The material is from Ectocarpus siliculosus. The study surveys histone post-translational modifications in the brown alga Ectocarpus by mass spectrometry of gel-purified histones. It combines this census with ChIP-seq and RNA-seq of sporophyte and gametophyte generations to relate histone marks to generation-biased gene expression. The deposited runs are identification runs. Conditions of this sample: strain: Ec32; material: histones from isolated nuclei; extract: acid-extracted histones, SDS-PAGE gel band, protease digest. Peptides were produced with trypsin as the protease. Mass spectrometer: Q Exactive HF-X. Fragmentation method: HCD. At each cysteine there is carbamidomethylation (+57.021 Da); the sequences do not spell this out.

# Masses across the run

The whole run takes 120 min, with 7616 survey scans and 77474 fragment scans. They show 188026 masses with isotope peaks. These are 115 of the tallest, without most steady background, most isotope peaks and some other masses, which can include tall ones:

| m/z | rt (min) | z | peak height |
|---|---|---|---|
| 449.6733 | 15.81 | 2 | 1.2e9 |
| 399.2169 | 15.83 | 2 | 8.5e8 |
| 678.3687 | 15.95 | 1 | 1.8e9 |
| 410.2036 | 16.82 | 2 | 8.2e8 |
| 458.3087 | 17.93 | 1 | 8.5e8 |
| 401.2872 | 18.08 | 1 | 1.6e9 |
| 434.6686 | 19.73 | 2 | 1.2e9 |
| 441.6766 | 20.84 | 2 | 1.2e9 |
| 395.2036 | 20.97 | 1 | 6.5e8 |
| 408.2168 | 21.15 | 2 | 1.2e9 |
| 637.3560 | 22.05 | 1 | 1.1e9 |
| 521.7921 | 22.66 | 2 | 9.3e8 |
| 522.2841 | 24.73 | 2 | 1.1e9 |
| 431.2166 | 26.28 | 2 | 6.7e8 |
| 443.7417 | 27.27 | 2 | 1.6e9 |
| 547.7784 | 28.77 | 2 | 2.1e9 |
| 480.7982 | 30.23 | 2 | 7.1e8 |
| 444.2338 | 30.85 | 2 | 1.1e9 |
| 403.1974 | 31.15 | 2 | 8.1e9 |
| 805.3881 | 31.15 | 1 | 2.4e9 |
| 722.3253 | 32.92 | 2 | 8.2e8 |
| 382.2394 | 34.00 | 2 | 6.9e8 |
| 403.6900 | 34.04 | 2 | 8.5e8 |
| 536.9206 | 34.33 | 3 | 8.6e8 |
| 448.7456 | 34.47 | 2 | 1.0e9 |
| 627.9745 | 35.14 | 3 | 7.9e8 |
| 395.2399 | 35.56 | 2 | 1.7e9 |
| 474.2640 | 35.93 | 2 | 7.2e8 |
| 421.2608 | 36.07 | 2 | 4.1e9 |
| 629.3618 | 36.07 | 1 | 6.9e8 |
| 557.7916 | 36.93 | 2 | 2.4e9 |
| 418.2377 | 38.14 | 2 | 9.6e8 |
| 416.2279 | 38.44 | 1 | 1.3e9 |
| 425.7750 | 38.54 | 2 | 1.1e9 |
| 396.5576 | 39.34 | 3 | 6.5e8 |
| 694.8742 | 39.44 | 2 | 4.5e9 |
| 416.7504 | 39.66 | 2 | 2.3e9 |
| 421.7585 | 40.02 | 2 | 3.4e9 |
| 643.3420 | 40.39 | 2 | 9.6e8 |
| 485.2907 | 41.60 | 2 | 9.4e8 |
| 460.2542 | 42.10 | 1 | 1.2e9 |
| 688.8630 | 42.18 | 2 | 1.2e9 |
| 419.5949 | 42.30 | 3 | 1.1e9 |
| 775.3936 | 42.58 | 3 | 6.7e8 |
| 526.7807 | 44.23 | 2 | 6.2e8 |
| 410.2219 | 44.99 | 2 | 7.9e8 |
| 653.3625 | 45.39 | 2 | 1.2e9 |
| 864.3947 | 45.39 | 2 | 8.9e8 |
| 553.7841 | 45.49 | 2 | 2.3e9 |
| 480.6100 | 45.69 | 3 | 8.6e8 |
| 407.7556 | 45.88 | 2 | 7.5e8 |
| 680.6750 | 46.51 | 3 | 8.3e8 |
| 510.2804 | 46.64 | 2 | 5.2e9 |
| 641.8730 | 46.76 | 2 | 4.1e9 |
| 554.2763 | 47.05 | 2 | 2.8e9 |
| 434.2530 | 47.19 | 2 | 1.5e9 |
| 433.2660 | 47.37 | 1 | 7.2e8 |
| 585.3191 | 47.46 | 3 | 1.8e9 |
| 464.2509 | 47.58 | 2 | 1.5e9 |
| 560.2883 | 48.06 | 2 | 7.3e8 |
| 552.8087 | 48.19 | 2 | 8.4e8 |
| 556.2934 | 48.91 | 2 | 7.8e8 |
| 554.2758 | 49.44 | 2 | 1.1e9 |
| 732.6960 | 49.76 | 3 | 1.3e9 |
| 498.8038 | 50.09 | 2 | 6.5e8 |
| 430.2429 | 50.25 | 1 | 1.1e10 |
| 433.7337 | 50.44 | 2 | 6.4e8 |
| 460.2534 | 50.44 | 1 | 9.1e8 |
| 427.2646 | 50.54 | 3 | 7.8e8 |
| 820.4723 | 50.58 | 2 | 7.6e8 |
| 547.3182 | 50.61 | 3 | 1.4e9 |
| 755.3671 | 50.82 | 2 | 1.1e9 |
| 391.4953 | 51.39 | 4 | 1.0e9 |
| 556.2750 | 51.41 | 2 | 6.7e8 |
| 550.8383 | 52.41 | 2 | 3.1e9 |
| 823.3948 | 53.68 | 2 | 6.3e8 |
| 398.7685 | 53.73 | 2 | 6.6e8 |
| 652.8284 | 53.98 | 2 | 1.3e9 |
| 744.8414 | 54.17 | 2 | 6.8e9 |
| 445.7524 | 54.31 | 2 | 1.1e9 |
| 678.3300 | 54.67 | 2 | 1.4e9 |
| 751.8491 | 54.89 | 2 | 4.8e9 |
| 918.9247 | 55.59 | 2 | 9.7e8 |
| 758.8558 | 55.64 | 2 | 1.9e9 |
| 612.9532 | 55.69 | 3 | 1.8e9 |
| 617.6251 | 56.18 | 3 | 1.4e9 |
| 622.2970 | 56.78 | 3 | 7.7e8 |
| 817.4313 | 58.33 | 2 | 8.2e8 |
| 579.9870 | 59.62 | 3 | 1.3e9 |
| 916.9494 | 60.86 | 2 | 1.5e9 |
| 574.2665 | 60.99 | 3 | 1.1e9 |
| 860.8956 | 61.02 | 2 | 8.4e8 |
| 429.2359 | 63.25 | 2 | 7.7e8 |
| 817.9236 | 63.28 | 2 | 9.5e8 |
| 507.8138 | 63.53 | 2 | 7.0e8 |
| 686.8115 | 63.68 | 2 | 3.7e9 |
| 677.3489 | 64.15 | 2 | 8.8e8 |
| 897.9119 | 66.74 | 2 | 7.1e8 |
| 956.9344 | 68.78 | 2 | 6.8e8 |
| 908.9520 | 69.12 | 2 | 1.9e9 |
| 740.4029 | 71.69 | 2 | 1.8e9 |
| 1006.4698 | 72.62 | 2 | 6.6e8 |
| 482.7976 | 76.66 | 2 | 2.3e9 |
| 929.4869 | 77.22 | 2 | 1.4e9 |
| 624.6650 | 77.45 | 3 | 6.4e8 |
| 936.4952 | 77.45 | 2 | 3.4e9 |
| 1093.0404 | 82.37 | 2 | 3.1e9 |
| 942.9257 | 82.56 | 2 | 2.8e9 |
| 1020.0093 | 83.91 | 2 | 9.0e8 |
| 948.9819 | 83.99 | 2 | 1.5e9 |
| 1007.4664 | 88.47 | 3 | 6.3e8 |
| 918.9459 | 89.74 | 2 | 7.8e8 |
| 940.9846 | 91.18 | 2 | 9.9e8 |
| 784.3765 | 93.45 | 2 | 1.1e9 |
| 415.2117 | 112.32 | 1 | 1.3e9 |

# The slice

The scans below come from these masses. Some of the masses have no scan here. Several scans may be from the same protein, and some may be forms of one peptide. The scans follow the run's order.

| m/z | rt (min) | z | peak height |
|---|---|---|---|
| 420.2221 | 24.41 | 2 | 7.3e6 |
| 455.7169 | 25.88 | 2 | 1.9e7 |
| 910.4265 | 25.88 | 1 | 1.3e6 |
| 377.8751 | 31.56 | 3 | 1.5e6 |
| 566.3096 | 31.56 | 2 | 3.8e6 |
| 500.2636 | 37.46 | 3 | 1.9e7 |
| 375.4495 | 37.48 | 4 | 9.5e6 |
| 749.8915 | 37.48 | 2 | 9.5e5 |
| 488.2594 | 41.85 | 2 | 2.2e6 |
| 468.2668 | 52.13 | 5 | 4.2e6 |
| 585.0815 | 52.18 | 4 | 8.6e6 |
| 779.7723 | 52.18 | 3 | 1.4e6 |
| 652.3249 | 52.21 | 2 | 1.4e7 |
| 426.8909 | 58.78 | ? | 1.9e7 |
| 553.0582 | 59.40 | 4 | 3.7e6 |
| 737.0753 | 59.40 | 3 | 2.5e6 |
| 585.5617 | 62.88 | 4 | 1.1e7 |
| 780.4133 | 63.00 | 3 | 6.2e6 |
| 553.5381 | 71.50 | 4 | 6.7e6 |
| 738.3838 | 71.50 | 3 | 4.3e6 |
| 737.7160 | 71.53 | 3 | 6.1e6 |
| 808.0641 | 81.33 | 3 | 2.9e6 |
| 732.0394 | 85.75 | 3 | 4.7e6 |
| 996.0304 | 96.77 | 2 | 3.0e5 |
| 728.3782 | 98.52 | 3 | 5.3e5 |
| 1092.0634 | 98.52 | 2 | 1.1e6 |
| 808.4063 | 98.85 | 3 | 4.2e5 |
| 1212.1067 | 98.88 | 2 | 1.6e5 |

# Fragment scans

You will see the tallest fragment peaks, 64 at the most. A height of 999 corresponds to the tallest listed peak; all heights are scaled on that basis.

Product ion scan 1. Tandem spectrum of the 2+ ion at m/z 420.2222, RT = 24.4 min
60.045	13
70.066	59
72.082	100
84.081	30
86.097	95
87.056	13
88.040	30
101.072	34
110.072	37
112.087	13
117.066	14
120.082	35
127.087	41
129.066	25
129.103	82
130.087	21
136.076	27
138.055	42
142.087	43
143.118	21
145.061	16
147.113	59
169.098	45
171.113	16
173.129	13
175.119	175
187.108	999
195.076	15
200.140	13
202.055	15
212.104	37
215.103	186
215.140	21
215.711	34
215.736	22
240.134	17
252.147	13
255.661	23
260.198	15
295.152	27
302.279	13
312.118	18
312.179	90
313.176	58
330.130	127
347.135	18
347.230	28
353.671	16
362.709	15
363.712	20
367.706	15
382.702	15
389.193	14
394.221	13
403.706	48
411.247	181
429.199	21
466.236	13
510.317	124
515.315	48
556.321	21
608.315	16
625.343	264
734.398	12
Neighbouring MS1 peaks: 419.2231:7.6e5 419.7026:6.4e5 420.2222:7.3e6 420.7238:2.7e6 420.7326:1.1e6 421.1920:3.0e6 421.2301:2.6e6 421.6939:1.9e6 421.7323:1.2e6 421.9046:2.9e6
Fragment ions:
y1+ 175.119
y2+ 312.179
y3+ 411.247
y4+ 510.317
y4++ 255.661
y5+ 625.343
y5++ 313.176
y6++ 362.709
b2+ 215.103
b3+ 330.130
b4+ 429.199
y2-NH3+ 295.152
y3-NH3+ 394.221
y5-NH3+ 608.315
b3-H2O+ 312.118
a1+ 88.040
a2+ 187.108
immonium V 72.082
immonium H 110.072
immonium R-NH3 112.087
Top hit: DVDVVHR
Posterior probability: 99%
Source protein: Annexin (Esi_0133_0048, D7FJE4)

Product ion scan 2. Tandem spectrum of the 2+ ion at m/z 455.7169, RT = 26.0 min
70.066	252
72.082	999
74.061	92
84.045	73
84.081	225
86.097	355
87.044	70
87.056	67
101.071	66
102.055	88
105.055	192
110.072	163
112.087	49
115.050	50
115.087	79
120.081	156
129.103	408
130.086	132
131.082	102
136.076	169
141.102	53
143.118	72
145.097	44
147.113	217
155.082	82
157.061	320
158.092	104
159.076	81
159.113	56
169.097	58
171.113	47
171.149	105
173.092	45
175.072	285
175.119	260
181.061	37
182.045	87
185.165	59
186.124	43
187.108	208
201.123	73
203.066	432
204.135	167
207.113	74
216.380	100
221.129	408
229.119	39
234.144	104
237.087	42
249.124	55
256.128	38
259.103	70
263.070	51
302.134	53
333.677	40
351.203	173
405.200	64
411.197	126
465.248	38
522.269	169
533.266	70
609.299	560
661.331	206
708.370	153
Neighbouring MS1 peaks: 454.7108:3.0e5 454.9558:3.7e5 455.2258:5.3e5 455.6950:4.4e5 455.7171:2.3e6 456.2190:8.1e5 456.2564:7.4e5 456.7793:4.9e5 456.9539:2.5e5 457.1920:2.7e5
Fragment ions:
y1+ 147.113
y2+ 204.135
y3+ 351.203
y4+ 465.248
y5+ 522.269
y6+ 609.299
y7+ 708.370
b2+ 203.066
b3+ 302.134
y1-H2O+ 129.103
y1-NH3+ 130.086
y2-H2O+ 186.124
y2-NH3+ 187.108
a2+ 175.072
int(SGN) 259.103
immonium V 72.082
immonium K-NH3 84.081
immonium N 87.056
immonium F 120.081
Top hit: SDVSGNFGK
Posterior probability: 99%
Source protein: Annexin (Esi_0133_0048, D7FJE4)

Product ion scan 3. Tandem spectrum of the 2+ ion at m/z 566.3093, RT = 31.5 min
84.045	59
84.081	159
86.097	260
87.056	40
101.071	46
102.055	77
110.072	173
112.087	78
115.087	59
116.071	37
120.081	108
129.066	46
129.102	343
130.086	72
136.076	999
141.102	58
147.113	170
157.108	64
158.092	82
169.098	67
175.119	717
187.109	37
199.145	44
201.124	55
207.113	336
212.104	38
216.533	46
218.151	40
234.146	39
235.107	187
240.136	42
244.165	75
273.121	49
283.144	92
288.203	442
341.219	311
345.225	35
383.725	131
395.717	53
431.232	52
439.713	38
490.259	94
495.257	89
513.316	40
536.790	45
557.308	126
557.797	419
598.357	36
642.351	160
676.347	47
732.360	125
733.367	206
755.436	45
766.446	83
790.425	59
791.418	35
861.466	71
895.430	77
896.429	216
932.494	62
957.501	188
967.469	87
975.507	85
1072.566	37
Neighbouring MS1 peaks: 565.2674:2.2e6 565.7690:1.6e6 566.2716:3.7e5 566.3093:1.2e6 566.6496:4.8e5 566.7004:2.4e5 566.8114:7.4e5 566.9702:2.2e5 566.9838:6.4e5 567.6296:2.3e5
Fragment ions:
y1+ 175.119
y4+ 490.259
y9+ 975.507
b5+ 513.316
b6+ 642.351
b7+ 755.436
b9+ 957.501
y1-H2O+ 157.108
y1-NH3+ 158.092
y2-NH3+ 273.121
p-H2O++ 557.308
p-NH3++ 557.797
immonium E-H2O 84.045
immonium L/I 86.097
immonium E 102.055
immonium R-NH3 112.087
Top hit: RGSIVELSDR
Posterior probability: 99%
Source protein: Elongation factor G, mitochondrial (PEFG, D8LFY4)

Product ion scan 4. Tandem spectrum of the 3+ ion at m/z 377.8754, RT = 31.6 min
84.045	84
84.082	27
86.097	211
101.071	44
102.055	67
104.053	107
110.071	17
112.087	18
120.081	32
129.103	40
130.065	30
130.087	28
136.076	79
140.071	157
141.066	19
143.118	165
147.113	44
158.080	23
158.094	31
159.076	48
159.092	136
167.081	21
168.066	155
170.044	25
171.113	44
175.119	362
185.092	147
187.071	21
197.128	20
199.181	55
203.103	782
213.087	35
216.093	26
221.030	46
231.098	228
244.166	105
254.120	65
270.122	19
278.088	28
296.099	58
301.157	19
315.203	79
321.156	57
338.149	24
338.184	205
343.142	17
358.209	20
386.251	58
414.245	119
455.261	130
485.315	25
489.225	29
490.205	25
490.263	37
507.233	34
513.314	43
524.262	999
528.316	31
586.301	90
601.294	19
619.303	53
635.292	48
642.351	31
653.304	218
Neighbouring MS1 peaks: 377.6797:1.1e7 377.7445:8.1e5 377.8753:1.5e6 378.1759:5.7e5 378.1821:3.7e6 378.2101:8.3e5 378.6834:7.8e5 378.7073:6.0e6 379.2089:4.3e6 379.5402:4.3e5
The same neutral mass as scan 3, in a different charge state and at about the same time. The peaks in common include scan 3's b5+, b6+, y1+ and y4+.
Fragment ions:
y1+ 175.119
y4+ 490.263
y5+ 619.303
b3+ 301.157
b4+ 414.245
b5+ 513.314
b6+ 642.351
y1-NH3+ 158.094
y5-H2O+ 601.294
a4+ 386.251
a5+ 485.315
immonium E-H2O 84.045
immonium L/I 86.097
immonium E 102.055
immonium R-NH3 112.087
Top hit: RGSIVELSDR
Posterior probability: 98%
Source protein: Elongation factor G, mitochondrial (PEFG, D8LFY4)

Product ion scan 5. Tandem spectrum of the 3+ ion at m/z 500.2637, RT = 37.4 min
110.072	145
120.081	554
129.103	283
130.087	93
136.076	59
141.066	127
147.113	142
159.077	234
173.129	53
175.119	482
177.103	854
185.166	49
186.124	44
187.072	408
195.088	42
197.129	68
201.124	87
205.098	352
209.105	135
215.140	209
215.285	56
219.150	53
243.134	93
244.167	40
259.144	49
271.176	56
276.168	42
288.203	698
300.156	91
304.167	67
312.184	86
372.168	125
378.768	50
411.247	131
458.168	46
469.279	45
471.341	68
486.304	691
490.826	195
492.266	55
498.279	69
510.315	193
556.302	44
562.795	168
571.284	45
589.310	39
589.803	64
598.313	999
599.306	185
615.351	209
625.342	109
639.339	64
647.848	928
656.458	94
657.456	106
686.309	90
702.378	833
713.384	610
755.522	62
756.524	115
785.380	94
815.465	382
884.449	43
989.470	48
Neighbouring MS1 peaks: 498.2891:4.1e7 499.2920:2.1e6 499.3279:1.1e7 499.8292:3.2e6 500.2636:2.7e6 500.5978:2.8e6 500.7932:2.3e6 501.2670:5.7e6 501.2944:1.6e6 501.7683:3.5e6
Relative to scan 1, the neutral mass is about 659.34 Da heavier. Shared peaks include scan 1's y1+, y3+, y4+ and y5+. Shifted by that mass: scan 1's b3+ to 989.470 (b9+ here).
Fragment ions:
y1+ 175.119
y3+ 411.247
y4+ 510.315
y5+ 625.342
y8++ 498.279
y9++ 562.795
y10++ 598.313
y11++ 647.848
b2+ 205.098
b3+ 304.167
b9+ 989.470
y10-H2O++ 589.310
y10-NH3++ 589.803
y11-NH3++ 639.339
a2+ 177.103
a3+ 276.168
int(VAE) 300.156
immonium H 110.072
immonium F 120.081
Top hit: GFVAERDVDVVHR
Posterior probability: 99%
Source protein: Annexin (Esi_0133_0048, D7FJE4)

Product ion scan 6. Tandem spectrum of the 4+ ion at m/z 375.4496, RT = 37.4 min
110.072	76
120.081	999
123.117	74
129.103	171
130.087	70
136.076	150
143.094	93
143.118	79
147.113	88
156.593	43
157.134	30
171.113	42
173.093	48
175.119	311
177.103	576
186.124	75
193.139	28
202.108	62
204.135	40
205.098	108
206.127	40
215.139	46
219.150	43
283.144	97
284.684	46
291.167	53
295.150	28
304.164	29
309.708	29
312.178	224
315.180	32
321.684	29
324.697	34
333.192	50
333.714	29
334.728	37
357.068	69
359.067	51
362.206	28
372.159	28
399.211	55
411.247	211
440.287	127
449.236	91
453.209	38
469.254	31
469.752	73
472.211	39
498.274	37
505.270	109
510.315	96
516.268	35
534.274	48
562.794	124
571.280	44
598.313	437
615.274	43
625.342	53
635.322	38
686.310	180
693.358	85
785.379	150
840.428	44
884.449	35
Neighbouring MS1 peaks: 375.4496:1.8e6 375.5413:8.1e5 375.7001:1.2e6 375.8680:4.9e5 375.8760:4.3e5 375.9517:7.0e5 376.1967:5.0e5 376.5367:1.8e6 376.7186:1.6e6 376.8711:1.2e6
The same neutral mass as scan 5, at another charge and at about the same time. The peaks in common include that scan's b3+, y1+, y3+, y4+, y5+, y8++, y9++ and y10++.
Fragment ions:
y1+ 175.119
y2+ 312.178
y2++ 156.593
y3+ 411.247
y3++ 206.127
y4+ 510.315
y5+ 625.342
y8++ 498.274
y9++ 562.794
y10++ 598.313
y10+++ 399.211
b2+ 205.098
b3+ 304.164
y2-NH3+ 295.150
a2+ 177.103
int(VA-CO) 143.118
int(VA) 171.113
immonium H 110.072
immonium F 120.081
Top hit: GFVAERDVDVVHR
Posterior probability: 99%
Source protein: Annexin (Esi_0133_0048, D7FJE4)

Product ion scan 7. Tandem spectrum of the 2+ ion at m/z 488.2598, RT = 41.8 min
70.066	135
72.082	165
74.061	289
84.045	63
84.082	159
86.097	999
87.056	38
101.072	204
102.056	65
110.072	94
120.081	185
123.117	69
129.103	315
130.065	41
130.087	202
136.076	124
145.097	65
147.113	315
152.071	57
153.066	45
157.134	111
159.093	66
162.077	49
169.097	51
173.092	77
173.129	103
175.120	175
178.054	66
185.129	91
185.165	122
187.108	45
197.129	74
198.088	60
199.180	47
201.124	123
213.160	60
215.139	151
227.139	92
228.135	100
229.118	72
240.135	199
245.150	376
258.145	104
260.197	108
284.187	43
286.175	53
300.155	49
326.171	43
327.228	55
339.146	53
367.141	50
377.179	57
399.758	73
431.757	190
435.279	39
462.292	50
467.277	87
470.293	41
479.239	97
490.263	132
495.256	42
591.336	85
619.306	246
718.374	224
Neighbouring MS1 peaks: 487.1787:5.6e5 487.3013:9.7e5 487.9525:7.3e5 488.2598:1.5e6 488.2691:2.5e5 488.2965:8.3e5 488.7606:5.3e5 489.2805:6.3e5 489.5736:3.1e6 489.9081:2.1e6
Against scan 4, this peptide measures about 156.10 Da lighter. Recurring here: scan 4's y1+, y4+ and y5+. Shifted by that mass: that scan's b4+ to 258.145 (b3+ here).
Fragment ions:
y1+ 175.120
y3+ 377.179
y4+ 490.263
y5+ 619.306
y6+ 718.374
b3+ 258.145
b3-H2O+ 240.135
immonium V 72.082
immonium E-H2O 84.045
immonium L/I 86.097
immonium E 102.056
Top hit: GSIVELSDR
Posterior probability: 85%
Alternatives: something unlisted (confidence 15%)
Source protein: Elongation factor G, mitochondrial (PEFG, D8LFY4)

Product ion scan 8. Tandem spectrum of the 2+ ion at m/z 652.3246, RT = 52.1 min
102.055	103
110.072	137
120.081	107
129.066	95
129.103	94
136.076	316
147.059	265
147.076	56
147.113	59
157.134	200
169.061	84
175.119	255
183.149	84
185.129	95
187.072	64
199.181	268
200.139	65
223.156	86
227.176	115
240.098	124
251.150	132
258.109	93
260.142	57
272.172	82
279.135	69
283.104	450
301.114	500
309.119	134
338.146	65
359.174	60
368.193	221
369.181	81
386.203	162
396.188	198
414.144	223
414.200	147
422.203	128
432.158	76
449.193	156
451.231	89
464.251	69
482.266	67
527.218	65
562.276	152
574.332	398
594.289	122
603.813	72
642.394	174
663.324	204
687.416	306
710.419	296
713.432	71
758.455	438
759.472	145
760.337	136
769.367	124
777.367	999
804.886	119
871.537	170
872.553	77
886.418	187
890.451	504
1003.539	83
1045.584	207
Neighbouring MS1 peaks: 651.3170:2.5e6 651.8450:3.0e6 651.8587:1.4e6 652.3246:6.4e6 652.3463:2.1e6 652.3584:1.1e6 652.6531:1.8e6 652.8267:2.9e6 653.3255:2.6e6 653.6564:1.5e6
Fragment ions:
y1+ 175.119
y3+ 449.193
y4+ 562.276
y5+ 663.324
y6+ 777.367
y7+ 890.451
y8+ 1003.539
b2+ 187.072
b3+ 301.114
b4+ 414.200
y6-NH3+ 760.337
b2-H2O+ 169.061
b3-H2O+ 283.104
b4-H2O+ 396.188
a1+ 102.055
a4+ 386.203
Top hit: EGNLINTLCNR
Posterior probability: 99%
Source protein: Annexin (Esi_0133_0048, D7FJE4)

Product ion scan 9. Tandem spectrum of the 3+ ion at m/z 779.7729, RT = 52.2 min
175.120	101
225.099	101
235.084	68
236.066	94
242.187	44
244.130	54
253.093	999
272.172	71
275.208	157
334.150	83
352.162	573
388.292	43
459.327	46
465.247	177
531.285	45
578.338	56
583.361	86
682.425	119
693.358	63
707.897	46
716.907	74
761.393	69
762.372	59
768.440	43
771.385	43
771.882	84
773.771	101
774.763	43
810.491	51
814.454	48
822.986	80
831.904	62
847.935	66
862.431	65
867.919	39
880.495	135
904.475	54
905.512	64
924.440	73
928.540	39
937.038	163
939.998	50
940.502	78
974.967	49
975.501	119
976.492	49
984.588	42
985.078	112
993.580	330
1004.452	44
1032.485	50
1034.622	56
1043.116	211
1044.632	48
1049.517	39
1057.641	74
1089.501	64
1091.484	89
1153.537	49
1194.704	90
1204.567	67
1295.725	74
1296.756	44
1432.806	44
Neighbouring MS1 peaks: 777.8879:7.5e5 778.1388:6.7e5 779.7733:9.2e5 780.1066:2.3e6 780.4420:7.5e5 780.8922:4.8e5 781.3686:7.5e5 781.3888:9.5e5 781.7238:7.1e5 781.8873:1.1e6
Fragment ions:
y2+ 275.208
y3+ 388.292
y4+ 459.327
y10+ 1057.641
y11+ 1194.704
y13+ 1432.806
y13++ 716.907
y15++ 822.986
y16++ 880.495
y17++ 937.038
y18++ 993.580
y19++ 1043.116
b2+ 253.093
b3+ 352.162
b4+ 465.247
b6+ 693.358
b8+ 905.512
b15++ 847.935
b16++ 904.475
b17++ 939.998
y13-H2O++ 707.897
b2-H2O+ 235.084
b3-H2O+ 334.150
a2+ 225.099
p-H2O+++ 773.771
int(IK) 242.187
b17++ M+1 940.502
Top hit: DHVLIDLVHTHTNAQLAAIKK
Posterior probability: 99%
Source protein: Annexin (Esi_0133_0048, D7FJE4)

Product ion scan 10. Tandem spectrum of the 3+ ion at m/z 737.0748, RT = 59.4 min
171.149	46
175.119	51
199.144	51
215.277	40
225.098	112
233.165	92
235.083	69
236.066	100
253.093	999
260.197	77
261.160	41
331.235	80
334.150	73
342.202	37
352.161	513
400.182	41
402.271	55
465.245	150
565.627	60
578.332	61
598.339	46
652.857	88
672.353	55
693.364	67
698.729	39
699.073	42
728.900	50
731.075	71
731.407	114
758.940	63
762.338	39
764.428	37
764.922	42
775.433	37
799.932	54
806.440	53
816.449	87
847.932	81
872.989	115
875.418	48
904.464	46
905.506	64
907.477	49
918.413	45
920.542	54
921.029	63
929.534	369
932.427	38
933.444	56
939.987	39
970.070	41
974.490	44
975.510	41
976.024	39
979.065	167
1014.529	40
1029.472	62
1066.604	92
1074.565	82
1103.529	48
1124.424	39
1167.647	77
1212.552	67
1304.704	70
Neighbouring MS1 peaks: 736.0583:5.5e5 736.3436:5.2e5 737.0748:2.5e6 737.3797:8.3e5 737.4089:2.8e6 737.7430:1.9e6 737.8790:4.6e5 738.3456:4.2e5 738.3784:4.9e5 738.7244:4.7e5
Compared with scan 9, this peptide measures about 128.09 Da lighter. Shared peaks include that scan's b2+, b3+, b4+, b6+, b8+, b15++, b16++ and b17++. Moved by the same mass: scan 9's y3+ to 260.197 (y2+ here), y4+ to 331.235 (y3+ here), y10+ to 929.534 (y9+ here), y11+ to 1066.604 (y10+ here), y13+ to 1304.704 (y12+ here).
Fragment ions:
y2+ 260.197
y3+ 331.235
y4+ 402.271
y9+ 929.534
y10+ 1066.604
y11+ 1167.647
y12+ 1304.704
y12++ 652.857
y14++ 758.940
y15++ 816.449
y16++ 872.989
y18++ 979.065
y19+++ 698.729
b2+ 253.093
b3+ 352.161
b4+ 465.245
b5+ 578.332
b6+ 693.364
b7+ 806.440
b8+ 905.506
b15++ 847.932
b16++ 904.464
b17++ 939.987
b18++ 975.510
y17-NH3++ 921.029
y18-H2O++ 970.070
b2-H2O+ 235.083
b3-H2O+ 334.150
a2+ 225.098
p-H2O+++ 731.075
p-NH3+++ 731.407
int(LID) 342.202
Top hit: DHVLIDLVHTHTNAQLAAIK
Posterior probability: 99%
Source protein: Annexin (Esi_0133_0048, D7FJE4)

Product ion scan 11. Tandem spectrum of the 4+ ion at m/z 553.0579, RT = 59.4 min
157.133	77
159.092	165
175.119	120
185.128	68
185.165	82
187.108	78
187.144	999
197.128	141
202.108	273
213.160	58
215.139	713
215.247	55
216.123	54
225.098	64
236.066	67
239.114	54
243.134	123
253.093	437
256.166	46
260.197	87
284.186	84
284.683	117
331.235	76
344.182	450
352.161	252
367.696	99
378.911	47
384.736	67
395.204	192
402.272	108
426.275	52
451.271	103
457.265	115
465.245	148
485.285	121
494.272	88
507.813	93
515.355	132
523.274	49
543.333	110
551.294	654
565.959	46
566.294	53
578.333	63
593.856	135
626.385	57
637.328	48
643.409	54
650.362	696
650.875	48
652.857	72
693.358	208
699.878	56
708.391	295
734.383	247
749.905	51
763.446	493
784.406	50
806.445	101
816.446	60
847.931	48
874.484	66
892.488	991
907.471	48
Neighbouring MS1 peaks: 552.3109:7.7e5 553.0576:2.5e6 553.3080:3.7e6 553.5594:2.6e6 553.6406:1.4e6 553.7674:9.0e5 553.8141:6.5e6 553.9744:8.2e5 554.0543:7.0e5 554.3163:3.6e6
Same neutral mass as scan 10, at another charge and at about the same time. Recurring here: scan 10's b6+, b7+, b15++, y2+, y3+, y4+, y12++ and y15++.
Fragment ions:
y2+ 260.197
y3+ 331.235
y4+ 402.272
y5+ 515.355
y6+ 643.409
y12++ 652.857
y15++ 816.446
b2+ 253.093
b3+ 352.161
b4+ 465.245
b5+ 578.333
b6+ 693.358
b7+ 806.445
b15++ 847.931
y6-NH3+ 626.385
a2+ 225.098
Top hit: DHVLIDLVHTHTNAQLAAIK
Posterior probability: 99%
Source protein: Annexin (Esi_0133_0048, D7FJE4)
Likely also present: TLEIVGVGYR [z=2] - y1+ 175.119, b2+ 215.139, b3+ 344.182, y3+ 395.204, b4+ 457.265, y4+ 494.272, y5+ 551.294, y6+ 650.362, y7+ 763.446, y8+ 892.488

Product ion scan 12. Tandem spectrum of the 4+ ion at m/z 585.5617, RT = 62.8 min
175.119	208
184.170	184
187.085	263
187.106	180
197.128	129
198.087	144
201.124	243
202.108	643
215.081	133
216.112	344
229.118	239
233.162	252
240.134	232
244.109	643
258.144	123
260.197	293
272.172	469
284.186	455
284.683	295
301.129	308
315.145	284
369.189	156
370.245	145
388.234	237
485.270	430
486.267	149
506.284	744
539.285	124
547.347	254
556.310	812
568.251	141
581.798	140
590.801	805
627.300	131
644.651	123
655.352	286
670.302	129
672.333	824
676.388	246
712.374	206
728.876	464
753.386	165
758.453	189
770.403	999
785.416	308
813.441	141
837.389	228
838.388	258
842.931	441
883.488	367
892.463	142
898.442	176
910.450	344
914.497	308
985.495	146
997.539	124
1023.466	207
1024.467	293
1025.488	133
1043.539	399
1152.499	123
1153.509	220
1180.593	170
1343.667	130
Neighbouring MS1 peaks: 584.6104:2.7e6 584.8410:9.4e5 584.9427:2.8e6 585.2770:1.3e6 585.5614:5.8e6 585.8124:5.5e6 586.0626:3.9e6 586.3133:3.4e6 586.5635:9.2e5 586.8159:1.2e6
Fragment ions:
y2+ 260.197
y5+ 547.347
y6+ 676.388
y7+ 813.441
y8+ 914.497
y9+ 1043.539
y10+ 1180.593
y10++ 590.801
y11+ 1343.667
y11++ 672.333
y12++ 728.876
y13++ 785.416
y14++ 842.931
y15++ 892.463
y17++ 985.495
b3+ 370.245
b4+ 485.270
b5+ 556.310
b7+ 770.403
b8+ 883.488
y10-H2O++ 581.798
b2-NH3+ 240.134
b5-NH3+ 539.285
int(SL) 201.124
int(ID) 229.118
int(YH) 301.129
Top hit: KQIDAVDLLYHETHESSLLK
Posterior probability: 99%
Source protein: Annexin (Esi_0133_0048, D7FJE4)
Likely also present: GWAVSVEWTDDPHPR [z=3] - y1+ 175.119, b2+ 244.109, y2+ 272.172, b3+ 315.145, y4+ 506.284, y7+ 837.389, y8+ 1023.466, y9+ 1152.499

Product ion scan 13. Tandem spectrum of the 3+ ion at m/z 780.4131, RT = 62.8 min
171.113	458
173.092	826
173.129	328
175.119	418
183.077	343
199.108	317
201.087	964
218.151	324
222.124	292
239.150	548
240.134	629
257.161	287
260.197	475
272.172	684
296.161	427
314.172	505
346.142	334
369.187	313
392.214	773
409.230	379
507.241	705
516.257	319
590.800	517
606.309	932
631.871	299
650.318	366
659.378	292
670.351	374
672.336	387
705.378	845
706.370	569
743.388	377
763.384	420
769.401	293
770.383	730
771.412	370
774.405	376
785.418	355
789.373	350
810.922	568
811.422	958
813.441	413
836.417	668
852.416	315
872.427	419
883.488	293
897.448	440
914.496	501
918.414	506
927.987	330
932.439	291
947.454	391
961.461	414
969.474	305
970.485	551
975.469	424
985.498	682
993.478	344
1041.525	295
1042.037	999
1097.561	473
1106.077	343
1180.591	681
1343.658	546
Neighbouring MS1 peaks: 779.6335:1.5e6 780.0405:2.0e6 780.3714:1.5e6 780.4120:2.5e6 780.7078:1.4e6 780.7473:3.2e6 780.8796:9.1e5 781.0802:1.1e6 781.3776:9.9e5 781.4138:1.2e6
Same neutral mass as scan 12, in a different charge state and at about the same time. The peaks in common include that scan's y7+, y8+, y10+, y10++, y11+, y11++, y13++ and y17++.
Fragment ions:
y2+ 260.197
y7+ 813.441
y8+ 914.496
y10+ 1180.591
y10++ 590.800
y11+ 1343.658
y11++ 672.336
y13++ 785.418
y16++ 927.987
y17++ 985.498
y18++ 1042.037
y19++ 1106.077
b2+ 257.161
b8+ 883.488
y19-NH3++ 1097.561
b2-H2O+ 239.150
b2-NH3+ 240.134
b17-NH3++ 975.469
p-H2O+++ 774.405
Top hit: KQIDAVDLLYHETHESSLLK
Posterior probability: 99%
Source protein: Annexin (Esi_0133_0048, D7FJE4)
Likely also present: EALMTTVHAMTATQM(+15.99)VVDGTSK [z=3] - b2+ 201.087, b3+ 314.172, y4+ 392.214, y5+ 507.241, y6+ 606.309, y7+ 705.378, y8+ 852.416

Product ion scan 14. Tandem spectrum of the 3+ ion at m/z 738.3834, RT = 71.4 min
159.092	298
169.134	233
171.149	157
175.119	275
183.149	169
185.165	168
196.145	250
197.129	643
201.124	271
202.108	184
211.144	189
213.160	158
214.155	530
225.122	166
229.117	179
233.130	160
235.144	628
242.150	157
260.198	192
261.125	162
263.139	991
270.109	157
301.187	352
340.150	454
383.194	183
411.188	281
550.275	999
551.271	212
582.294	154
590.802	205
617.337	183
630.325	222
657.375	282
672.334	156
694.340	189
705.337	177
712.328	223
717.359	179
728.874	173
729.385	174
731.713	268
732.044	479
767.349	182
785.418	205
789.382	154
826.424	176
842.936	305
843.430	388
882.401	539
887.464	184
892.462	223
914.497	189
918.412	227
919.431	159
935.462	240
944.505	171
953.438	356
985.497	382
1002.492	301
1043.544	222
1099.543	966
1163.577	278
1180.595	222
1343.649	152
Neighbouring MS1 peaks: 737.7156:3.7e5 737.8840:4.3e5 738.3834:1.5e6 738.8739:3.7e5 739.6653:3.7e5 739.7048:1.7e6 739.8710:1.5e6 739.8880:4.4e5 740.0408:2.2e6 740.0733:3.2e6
Fragment ions:
y2+ 260.198
y8+ 914.497
y9+ 1043.544
y10+ 1180.595
y10++ 590.802
y11+ 1343.649
y11++ 672.334
y12++ 728.874
y13++ 785.418
y14++ 842.936
y15++ 892.462
y17++ 985.497
b2+ 242.150
y10-NH3+ 1163.577
y10-NH3++ 582.294
b2-NH3+ 225.122
b3-NH3+ 340.150
b4-NH3+ 411.188
a2+ 214.155
p-H2O+++ 731.713
p-NH3+++ 732.044
Top hit: QIDAVDLLYHETHESSLLK with an M+2 precursor
Posterior probability: 99%
Source protein: Annexin (Esi_0133_0048, D7FJE4)

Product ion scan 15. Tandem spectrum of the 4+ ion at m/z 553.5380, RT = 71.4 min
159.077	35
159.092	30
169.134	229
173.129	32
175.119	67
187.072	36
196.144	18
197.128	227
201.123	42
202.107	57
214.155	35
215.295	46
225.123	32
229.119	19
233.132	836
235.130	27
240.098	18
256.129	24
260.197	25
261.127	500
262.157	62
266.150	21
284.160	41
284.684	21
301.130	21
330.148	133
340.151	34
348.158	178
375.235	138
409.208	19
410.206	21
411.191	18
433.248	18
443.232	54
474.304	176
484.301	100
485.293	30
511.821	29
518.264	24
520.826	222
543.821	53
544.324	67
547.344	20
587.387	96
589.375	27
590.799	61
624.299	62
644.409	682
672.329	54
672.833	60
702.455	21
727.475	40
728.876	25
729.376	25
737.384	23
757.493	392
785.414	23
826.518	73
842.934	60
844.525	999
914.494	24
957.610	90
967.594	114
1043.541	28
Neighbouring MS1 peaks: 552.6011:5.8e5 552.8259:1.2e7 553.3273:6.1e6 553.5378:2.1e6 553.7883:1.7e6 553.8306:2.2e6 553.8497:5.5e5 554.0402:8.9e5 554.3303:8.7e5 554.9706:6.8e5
Against scan 13, the neutral mass is about 128.09 Da lighter. Recurring here: scan 13's y2+, y8+, y10++, y11++ and y13++.
Fragment ions:
y2+ 260.197
y5+ 547.344
y8+ 914.494
y9+ 1043.541
y10++ 590.799
y11++ 672.329
y12++ 728.876
y13++ 785.414
y14++ 842.934
b2-NH3+ 225.123
b3-NH3+ 340.151
b4-H2O+ 410.206
b4-NH3+ 411.191
b6-H2O+ 624.299
b7-H2O+ 737.384
a2+ 214.155
y11++ M+1 672.833
y12++ M+1 729.376
Top hit: QIDAVDLLYHETHESSLLK
Posterior probability: 90%
Source protein: Annexin (Esi_0133_0048, D7FJE4)
Likely also present: M(+15.99)LSLGLVLSR [z=2] - y1+ 175.119, b2+ 261.127, b3+ 348.158, y3+ 375.235, y4+ 474.304, b5+ 518.264, y5+ 587.387, y6+ 644.409, y7+ 757.493, y8+ 844.525, y9+ 957.610

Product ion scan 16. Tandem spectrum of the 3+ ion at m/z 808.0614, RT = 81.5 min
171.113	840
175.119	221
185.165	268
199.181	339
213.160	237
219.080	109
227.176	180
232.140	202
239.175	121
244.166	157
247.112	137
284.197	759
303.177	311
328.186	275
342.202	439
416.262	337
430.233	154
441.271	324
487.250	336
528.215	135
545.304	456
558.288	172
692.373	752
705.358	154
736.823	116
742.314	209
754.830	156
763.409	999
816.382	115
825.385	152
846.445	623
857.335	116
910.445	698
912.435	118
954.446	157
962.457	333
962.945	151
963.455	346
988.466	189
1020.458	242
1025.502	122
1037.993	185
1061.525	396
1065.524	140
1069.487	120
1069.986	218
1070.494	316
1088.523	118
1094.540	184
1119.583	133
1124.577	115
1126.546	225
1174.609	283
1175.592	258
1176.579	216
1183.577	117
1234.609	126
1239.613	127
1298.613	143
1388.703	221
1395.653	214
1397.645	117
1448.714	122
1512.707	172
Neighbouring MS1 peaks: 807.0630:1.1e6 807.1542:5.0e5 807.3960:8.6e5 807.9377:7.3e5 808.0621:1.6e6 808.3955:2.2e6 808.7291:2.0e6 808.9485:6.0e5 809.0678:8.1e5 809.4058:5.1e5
Fragment ions:
y1+ 175.119
y2+ 232.140
y3+ 303.177
y4+ 416.262
y5+ 545.304
y6+ 692.373
y7+ 763.409
y8+ 910.445
y11+ 1183.577
y12+ 1298.613
y15++ 825.385
y18++ 962.945
y19++ 1020.458
y20++ 1069.986
y21++ 1126.546
b2+ 171.113
b3+ 284.197
b10+ 1025.502
b11+ 1124.577
y8-CH4SO+ 846.445
y11-CH4SO+ 1119.583
y12-CH4SO+ 1234.609
y15-H2O++ 816.382
y19-CH4SO++ 988.466
y20-CH4SO++ 1037.993
y21-CH4SO++ 1094.540
b14-H2O+ 1395.653
int(VL-CO) 185.165
int(VL) 213.160
int(M(+15.99)A) 219.080
int(VM(+15.99)) 247.112
int(LVD) 328.186
y20++ M+1 1070.494
Top hit: AVLVDGAFHDVDSSVM(+15.99)AFEIAGR
Posterior probability: 99%
Source protein: Elongation factor G, mitochondrial (PEFG, D8LFY4)
Likely also present: IIDVLVEQFAGPADK [z=2] - b2+ 227.176, b3+ 342.202, y4+ 430.233, b4+ 441.271, y5+ 487.250, y6+ 558.288, y7+ 705.358, y9+ 962.457, y10+ 1061.525, y11+ 1174.609, y13+ 1388.703

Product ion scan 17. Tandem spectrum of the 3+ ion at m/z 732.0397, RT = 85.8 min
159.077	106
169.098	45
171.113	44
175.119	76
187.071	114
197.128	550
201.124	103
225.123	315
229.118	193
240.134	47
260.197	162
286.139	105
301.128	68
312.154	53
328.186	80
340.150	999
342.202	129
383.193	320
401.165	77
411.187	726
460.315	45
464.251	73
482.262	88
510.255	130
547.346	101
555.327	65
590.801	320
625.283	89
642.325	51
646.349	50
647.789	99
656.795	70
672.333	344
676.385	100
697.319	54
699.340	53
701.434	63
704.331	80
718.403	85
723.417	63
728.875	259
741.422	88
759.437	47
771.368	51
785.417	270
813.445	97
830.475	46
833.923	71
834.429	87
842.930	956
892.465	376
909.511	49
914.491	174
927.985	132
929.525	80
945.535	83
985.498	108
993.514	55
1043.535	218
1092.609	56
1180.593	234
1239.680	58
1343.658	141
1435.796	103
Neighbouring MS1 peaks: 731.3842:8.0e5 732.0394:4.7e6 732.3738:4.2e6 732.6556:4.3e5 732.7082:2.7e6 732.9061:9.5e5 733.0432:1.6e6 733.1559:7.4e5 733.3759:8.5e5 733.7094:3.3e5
Against scan 15, the neutral mass is about 17.03 Da lighter. The peaks in common include scan 15's y5+, y8+, y9+, y10++, y11++, y12++, y13++ and y14++.
Fragment ions:
y2+ 260.197
y4+ 460.315
y5+ 547.346
y6+ 676.385
y7+ 813.445
y8+ 914.491
y9+ 1043.535
y10+ 1180.593
y10++ 590.801
y11+ 1343.658
y11++ 672.333
y12++ 728.875
y13++ 785.417
y14++ 842.930
y15++ 892.465
y16++ 927.985
y17++ 985.498
b2+ 225.123
b3+ 340.150
b4+ 411.187
b5+ 510.255
b6+ 625.283
y14-H2O++ 833.923
b8-NH3+ 834.429
a2+ 197.128
a3+ 312.154
a4+ 383.193
a5+ 482.262
int(DA-CO) 159.077
int(AV) 171.113
int(DA) 187.071
int(SL) 201.124
int(ID) 229.118
int(DAV) 286.139
int(YH) 301.128
int(VDL) 328.186
int(DLL) 342.202
int(DAVD) 401.165
Top hit: (-17.03)-QIDAVDLLYHETHESSLLK
Posterior probability: 99%
Source protein: Annexin (Esi_0133_0048, D7FJE4)
Likely also present: RLGLDVSPAAANIDVPVFYVEGLEVKR [z=4] - y1+ 175.119, b5+ 555.327, y6+ 701.434, b7+ 741.422, y7+ 830.475, b9+ 909.511, y9+ 1092.609, y10+ 1239.680, y12+ 1435.796

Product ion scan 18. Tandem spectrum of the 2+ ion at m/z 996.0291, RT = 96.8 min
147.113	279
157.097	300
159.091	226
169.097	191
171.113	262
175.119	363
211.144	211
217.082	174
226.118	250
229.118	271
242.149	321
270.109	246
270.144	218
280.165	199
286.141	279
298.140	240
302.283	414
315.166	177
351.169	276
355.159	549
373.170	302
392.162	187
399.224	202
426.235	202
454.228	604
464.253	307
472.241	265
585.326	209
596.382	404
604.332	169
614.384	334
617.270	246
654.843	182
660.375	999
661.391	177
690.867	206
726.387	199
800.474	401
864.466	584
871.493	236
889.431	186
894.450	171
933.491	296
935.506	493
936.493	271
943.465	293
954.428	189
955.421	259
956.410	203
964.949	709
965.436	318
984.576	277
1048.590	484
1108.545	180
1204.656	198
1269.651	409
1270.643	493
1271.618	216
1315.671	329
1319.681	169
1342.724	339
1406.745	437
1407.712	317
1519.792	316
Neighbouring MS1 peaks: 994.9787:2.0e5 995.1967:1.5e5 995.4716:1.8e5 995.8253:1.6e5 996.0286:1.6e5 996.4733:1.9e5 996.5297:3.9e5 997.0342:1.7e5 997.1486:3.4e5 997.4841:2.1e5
Fragment ions:
y1+ 147.113
y3+ 351.169
y4+ 464.253
y6+ 660.375
y8+ 864.466
y9+ 935.506
y10+ 1048.590
y12+ 1204.656
y13+ 1319.681
y14+ 1406.745
y15+ 1519.792
b2+ 157.097
b3+ 286.141
b4+ 373.170
b5+ 472.241
b6+ 585.326
b10+ 943.465
b4-H2O+ 355.159
b5-H2O+ 454.228
int(LAG) 242.149
Top hit: GVESVLSN(+0.98)GVLAGFPVLGM(+15.99)K
Posterior probability: 99%
Source protein: Elongation factor G, mitochondrial (PEFG, D8LFY4)

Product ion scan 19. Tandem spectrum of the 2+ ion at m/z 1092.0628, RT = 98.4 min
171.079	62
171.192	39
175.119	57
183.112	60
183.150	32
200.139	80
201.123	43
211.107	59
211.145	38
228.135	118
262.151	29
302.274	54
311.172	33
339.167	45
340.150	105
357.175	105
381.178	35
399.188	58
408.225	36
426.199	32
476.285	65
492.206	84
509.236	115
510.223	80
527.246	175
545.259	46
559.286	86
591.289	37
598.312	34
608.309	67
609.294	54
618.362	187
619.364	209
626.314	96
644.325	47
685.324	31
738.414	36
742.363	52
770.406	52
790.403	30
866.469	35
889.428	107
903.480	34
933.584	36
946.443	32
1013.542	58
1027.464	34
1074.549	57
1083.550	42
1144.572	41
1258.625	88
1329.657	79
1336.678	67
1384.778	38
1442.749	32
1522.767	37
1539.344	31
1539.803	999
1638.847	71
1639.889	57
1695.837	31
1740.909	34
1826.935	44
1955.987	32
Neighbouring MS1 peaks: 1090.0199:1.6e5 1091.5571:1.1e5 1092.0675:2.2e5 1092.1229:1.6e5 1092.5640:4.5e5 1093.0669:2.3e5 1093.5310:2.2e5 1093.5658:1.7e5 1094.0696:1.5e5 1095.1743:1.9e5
Fragment ions:
y1+ 175.119
y4+ 476.285
y6+ 738.414
y7+ 866.469
y8+ 1013.542
y9+ 1144.572
y10+ 1258.625
y11+ 1329.657
y12+ 1442.749
y13+ 1539.803
y13++ 770.406
y14+ 1638.847
y16+ 1826.935
y17+ 1955.987
b2+ 228.135
b3+ 357.175
b5+ 545.259
b6+ 644.325
y13-NH3+ 1522.767
b2-NH3+ 211.107
b3-H2O+ 339.167
b3-NH3+ 340.150
b4-H2O+ 426.199
b5-H2O+ 527.246
b6-H2O+ 626.314
a2+ 200.139
p-NH3++ 1083.550
int(TV-H2O) 183.112
int(PL-CO) 183.150
int(TV) 201.123
int(PL) 211.145
Top hit: QVESTVPLANMFQYVSTLR
Posterior probability: 99%
Source protein: Elongation factor G, mitochondrial (PEFG, D8LFY4)

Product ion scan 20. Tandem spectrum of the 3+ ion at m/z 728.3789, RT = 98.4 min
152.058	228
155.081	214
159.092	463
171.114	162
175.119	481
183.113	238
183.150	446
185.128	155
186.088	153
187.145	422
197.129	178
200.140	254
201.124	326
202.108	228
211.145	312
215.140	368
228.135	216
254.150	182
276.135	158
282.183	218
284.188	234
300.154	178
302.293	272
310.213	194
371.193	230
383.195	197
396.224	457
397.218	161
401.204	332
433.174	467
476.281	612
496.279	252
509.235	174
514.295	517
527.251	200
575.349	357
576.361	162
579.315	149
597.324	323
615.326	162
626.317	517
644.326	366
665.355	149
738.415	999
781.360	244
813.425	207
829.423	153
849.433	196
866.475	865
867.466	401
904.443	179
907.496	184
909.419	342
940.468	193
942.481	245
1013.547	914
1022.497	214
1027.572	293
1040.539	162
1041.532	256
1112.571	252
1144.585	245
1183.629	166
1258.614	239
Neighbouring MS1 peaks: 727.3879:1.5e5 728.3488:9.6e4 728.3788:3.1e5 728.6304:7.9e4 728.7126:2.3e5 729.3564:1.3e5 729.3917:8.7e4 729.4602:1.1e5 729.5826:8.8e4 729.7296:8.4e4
The same neutral mass as scan 19, in a different charge state and at about the same time. The peaks in common include that scan's b6+, y1+, y4+, y6+, y7+, y8+, y9+ and y10+.
Fragment ions:
y1+ 175.119
y4+ 476.281
y5+ 575.349
y6+ 738.415
y7+ 866.475
y8+ 1013.547
y9+ 1144.585
y10+ 1258.614
b2+ 228.135
b6+ 644.326
b5-H2O+ 527.251
b6-H2O+ 626.317
b9-H2O+ 907.496
a2+ 200.140
int(PLA) 282.183
int(VPL) 310.213
int(PLAN) 396.224
Top hit: QVESTVPLANMFQYVSTLR
Posterior probability: 99%
Source protein: Elongation factor G, mitochondrial (PEFG, D8LFY4)

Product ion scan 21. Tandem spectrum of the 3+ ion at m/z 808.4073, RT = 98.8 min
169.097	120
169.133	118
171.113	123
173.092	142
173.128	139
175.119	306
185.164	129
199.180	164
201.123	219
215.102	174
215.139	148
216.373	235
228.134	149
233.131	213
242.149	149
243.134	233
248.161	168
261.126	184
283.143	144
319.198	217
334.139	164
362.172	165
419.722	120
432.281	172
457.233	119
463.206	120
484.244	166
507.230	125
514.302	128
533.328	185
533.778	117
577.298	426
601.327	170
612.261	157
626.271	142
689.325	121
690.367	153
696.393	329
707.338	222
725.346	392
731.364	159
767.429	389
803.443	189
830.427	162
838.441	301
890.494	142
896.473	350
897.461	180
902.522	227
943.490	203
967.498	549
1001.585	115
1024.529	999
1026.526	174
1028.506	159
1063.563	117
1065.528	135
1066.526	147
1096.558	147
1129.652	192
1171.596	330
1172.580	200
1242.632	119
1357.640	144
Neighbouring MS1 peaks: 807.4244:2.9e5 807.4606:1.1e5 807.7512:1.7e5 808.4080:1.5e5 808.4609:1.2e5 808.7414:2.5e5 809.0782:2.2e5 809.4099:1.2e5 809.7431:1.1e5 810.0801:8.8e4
Fragment ions:
y2+ 248.161
y3+ 319.198
y4+ 432.281
y5+ 533.328
y6+ 696.393
y7+ 767.429
y8+ 896.473
y10+ 1024.529
y11+ 1171.596
y12+ 1242.632
b2+ 261.126
b3+ 362.172
b5+ 612.261
b6+ 725.346
b7+ 838.441
y11-H2O++ 577.298
y17-H2O++ 897.461
b4-H2O+ 507.230
b6-H2O+ 707.338
a2+ 233.131
int(AT) 173.092
int(SL-CO) 173.128
int(SL) 201.123
int(VD) 215.102
int(IT) 215.139
int(LE) 243.134
int(DAF) 334.139
Top hit: M(+15.99)ITYSLLEVDAFGAEAYTIATK
Posterior probability: 99%
Source protein: Annexin (Esi_0133_0048, D7FJE4)

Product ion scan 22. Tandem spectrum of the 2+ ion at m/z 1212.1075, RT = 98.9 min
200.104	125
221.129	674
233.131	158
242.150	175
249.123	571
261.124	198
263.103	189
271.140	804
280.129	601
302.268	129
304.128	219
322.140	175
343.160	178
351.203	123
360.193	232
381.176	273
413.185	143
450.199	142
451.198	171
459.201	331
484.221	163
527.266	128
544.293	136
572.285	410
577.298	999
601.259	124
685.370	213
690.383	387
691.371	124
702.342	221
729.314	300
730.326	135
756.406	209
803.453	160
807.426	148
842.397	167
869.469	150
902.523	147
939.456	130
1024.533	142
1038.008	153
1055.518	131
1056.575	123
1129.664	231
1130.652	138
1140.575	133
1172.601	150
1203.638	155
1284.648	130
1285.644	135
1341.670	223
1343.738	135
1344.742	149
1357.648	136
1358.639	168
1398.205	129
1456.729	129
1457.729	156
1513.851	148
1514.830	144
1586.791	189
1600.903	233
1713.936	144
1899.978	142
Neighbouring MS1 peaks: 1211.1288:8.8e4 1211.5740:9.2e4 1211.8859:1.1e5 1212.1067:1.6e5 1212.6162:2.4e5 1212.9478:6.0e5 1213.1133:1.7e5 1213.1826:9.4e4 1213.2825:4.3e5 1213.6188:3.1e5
Fragment ions:
y10+ 1024.533
y13+ 1357.648
b2+ 261.124
b13+ 1456.729
y11-H2O++ 577.298
a2+ 233.131
b13+ M+1 1457.729
Top hit: M(+15.99)ITYSLLEVDAFGAEAYTIATK
Posterior probability: 60%
Alternatives: something unlisted (confidence 40%)
Source protein: Annexin (Esi_0133_0048, D7FJE4), if the peptide is right
Likely also present: AAQMGILALM(+15.99)VHEELNNKPYVINDLLGAGYTFN [z=3] - b3+ 271.140, y2+ 280.129, y3+ 381.176, b5+ 459.201, b6+ 572.285, y5+ 601.259, b7+ 685.370, b8+ 756.406

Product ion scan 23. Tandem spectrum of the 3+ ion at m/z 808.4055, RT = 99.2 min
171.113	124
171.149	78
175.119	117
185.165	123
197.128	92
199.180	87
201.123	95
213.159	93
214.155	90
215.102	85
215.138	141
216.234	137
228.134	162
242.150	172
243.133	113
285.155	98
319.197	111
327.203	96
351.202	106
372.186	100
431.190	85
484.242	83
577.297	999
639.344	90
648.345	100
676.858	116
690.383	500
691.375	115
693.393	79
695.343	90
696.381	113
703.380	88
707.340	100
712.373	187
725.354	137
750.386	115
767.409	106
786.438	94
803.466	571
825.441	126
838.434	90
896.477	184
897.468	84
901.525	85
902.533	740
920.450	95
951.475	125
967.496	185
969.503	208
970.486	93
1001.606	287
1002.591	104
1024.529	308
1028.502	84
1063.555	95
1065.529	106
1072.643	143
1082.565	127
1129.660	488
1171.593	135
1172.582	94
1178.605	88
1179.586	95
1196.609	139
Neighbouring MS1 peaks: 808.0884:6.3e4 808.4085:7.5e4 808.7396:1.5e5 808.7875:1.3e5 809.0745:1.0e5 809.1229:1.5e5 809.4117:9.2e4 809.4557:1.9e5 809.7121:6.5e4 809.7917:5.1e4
The same precursor as scan 21 and at about the same time. Shared peaks include scan 21's b6+, b7+, y3+, y6+, y8+, y10+ and y11+.
Fragment ions:
y3+ 319.197
y6+ 696.381
y8+ 896.477
y10+ 1024.529
y11+ 1171.593
b6+ 725.354
b7+ 838.434
b8+ 967.496
y11-H2O++ 577.297
y17-H2O++ 897.468
b2-CH4SO+ 197.128
b6-H2O+ 707.340
Top hit: M(+15.99)ITYSLLEVDAFGAEAYTIATK
Posterior probability: 90%
Source protein: Annexin (Esi_0133_0048, D7FJE4)

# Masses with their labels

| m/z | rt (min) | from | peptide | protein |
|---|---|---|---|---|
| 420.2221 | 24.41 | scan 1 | DVDVVHR | Annexin (D7FJE4) |
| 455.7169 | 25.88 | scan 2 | SDVSGNFGK | Annexin (D7FJE4) |
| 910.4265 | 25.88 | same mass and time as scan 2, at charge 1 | SDVSGNFGK | Annexin (D7FJE4) |
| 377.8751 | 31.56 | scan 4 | RGSIVELSDR | PEFG |
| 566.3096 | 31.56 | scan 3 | RGSIVELSDR | PEFG |
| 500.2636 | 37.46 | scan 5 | GFVAERDVDVVHR | Annexin (D7FJE4) |
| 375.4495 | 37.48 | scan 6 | GFVAERDVDVVHR | Annexin (D7FJE4) |
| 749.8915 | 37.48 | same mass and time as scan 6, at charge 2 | GFVAERDVDVVHR | Annexin (D7FJE4) |
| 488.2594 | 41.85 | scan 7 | GSIVELSDR | PEFG |
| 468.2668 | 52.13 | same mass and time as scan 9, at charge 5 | DHVLIDLVHTHTNAQLAAIKK | Annexin (D7FJE4) |
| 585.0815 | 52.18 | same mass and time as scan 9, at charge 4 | DHVLIDLVHTHTNAQLAAIKK | Annexin (D7FJE4) |
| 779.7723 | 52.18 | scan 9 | DHVLIDLVHTHTNAQLAAIKK | Annexin (D7FJE4) |
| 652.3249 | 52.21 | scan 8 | EGNLINTLCNR | Annexin (D7FJE4) |
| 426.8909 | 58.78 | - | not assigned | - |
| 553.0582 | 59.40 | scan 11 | DHVLIDLVHTHTNAQLAAIK | Annexin (D7FJE4) |
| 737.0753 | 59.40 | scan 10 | DHVLIDLVHTHTNAQLAAIK | Annexin (D7FJE4) |
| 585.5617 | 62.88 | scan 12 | KQIDAVDLLYHETHESSLLK | Annexin (D7FJE4) |
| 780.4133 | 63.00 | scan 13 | KQIDAVDLLYHETHESSLLK | Annexin (D7FJE4) |
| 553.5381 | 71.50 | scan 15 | QIDAVDLLYHETHESSLLK | Annexin (D7FJE4) |
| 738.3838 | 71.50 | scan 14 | QIDAVDLLYHETHESSLLK with an M+2 precursor | Annexin (D7FJE4) |
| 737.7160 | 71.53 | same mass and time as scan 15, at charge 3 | QIDAVDLLYHETHESSLLK | Annexin (D7FJE4) |
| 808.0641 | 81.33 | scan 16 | AVLVDGAFHDVDSSVM(+15.99)AFEIAGR | PEFG |
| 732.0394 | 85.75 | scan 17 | (-17.03)-QIDAVDLLYHETHESSLLK | Annexin (D7FJE4) |
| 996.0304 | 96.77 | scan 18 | GVESVLSN(+0.98)GVLAGFPVLGM(+15.99)K | PEFG |
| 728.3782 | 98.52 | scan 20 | QVESTVPLANMFQYVSTLR | PEFG |
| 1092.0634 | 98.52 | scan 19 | QVESTVPLANMFQYVSTLR | PEFG |
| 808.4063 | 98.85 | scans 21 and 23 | M(+15.99)ITYSLLEVDAFGAEAYTIATK | Annexin (D7FJE4) |
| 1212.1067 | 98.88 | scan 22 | M(+15.99)ITYSLLEVDAFGAEAYTIATK (uncertain) | Annexin (D7FJE4), if the peptide is right |

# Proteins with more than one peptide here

- Scans 1, 2, 5, 6, 8, 9, 10, 11, 12, 13, 14, 15, 17, 21 and 23: 9 peptides of Annexin (Esi_0133_0048, D7FJE4). These scans cover residues 32-44, 53-63, 66-85, 89-119 and 125-145 of its 776 residues. Scan 22 may belong here too.
- Scans 3, 4, 7, 16, 18, 19 and 20: 5 peptides of Elongation factor G, mitochondrial (PEFG, D8LFY4). These scans cover residues 622-664, 705-714 and 719-737 of its 778 residues.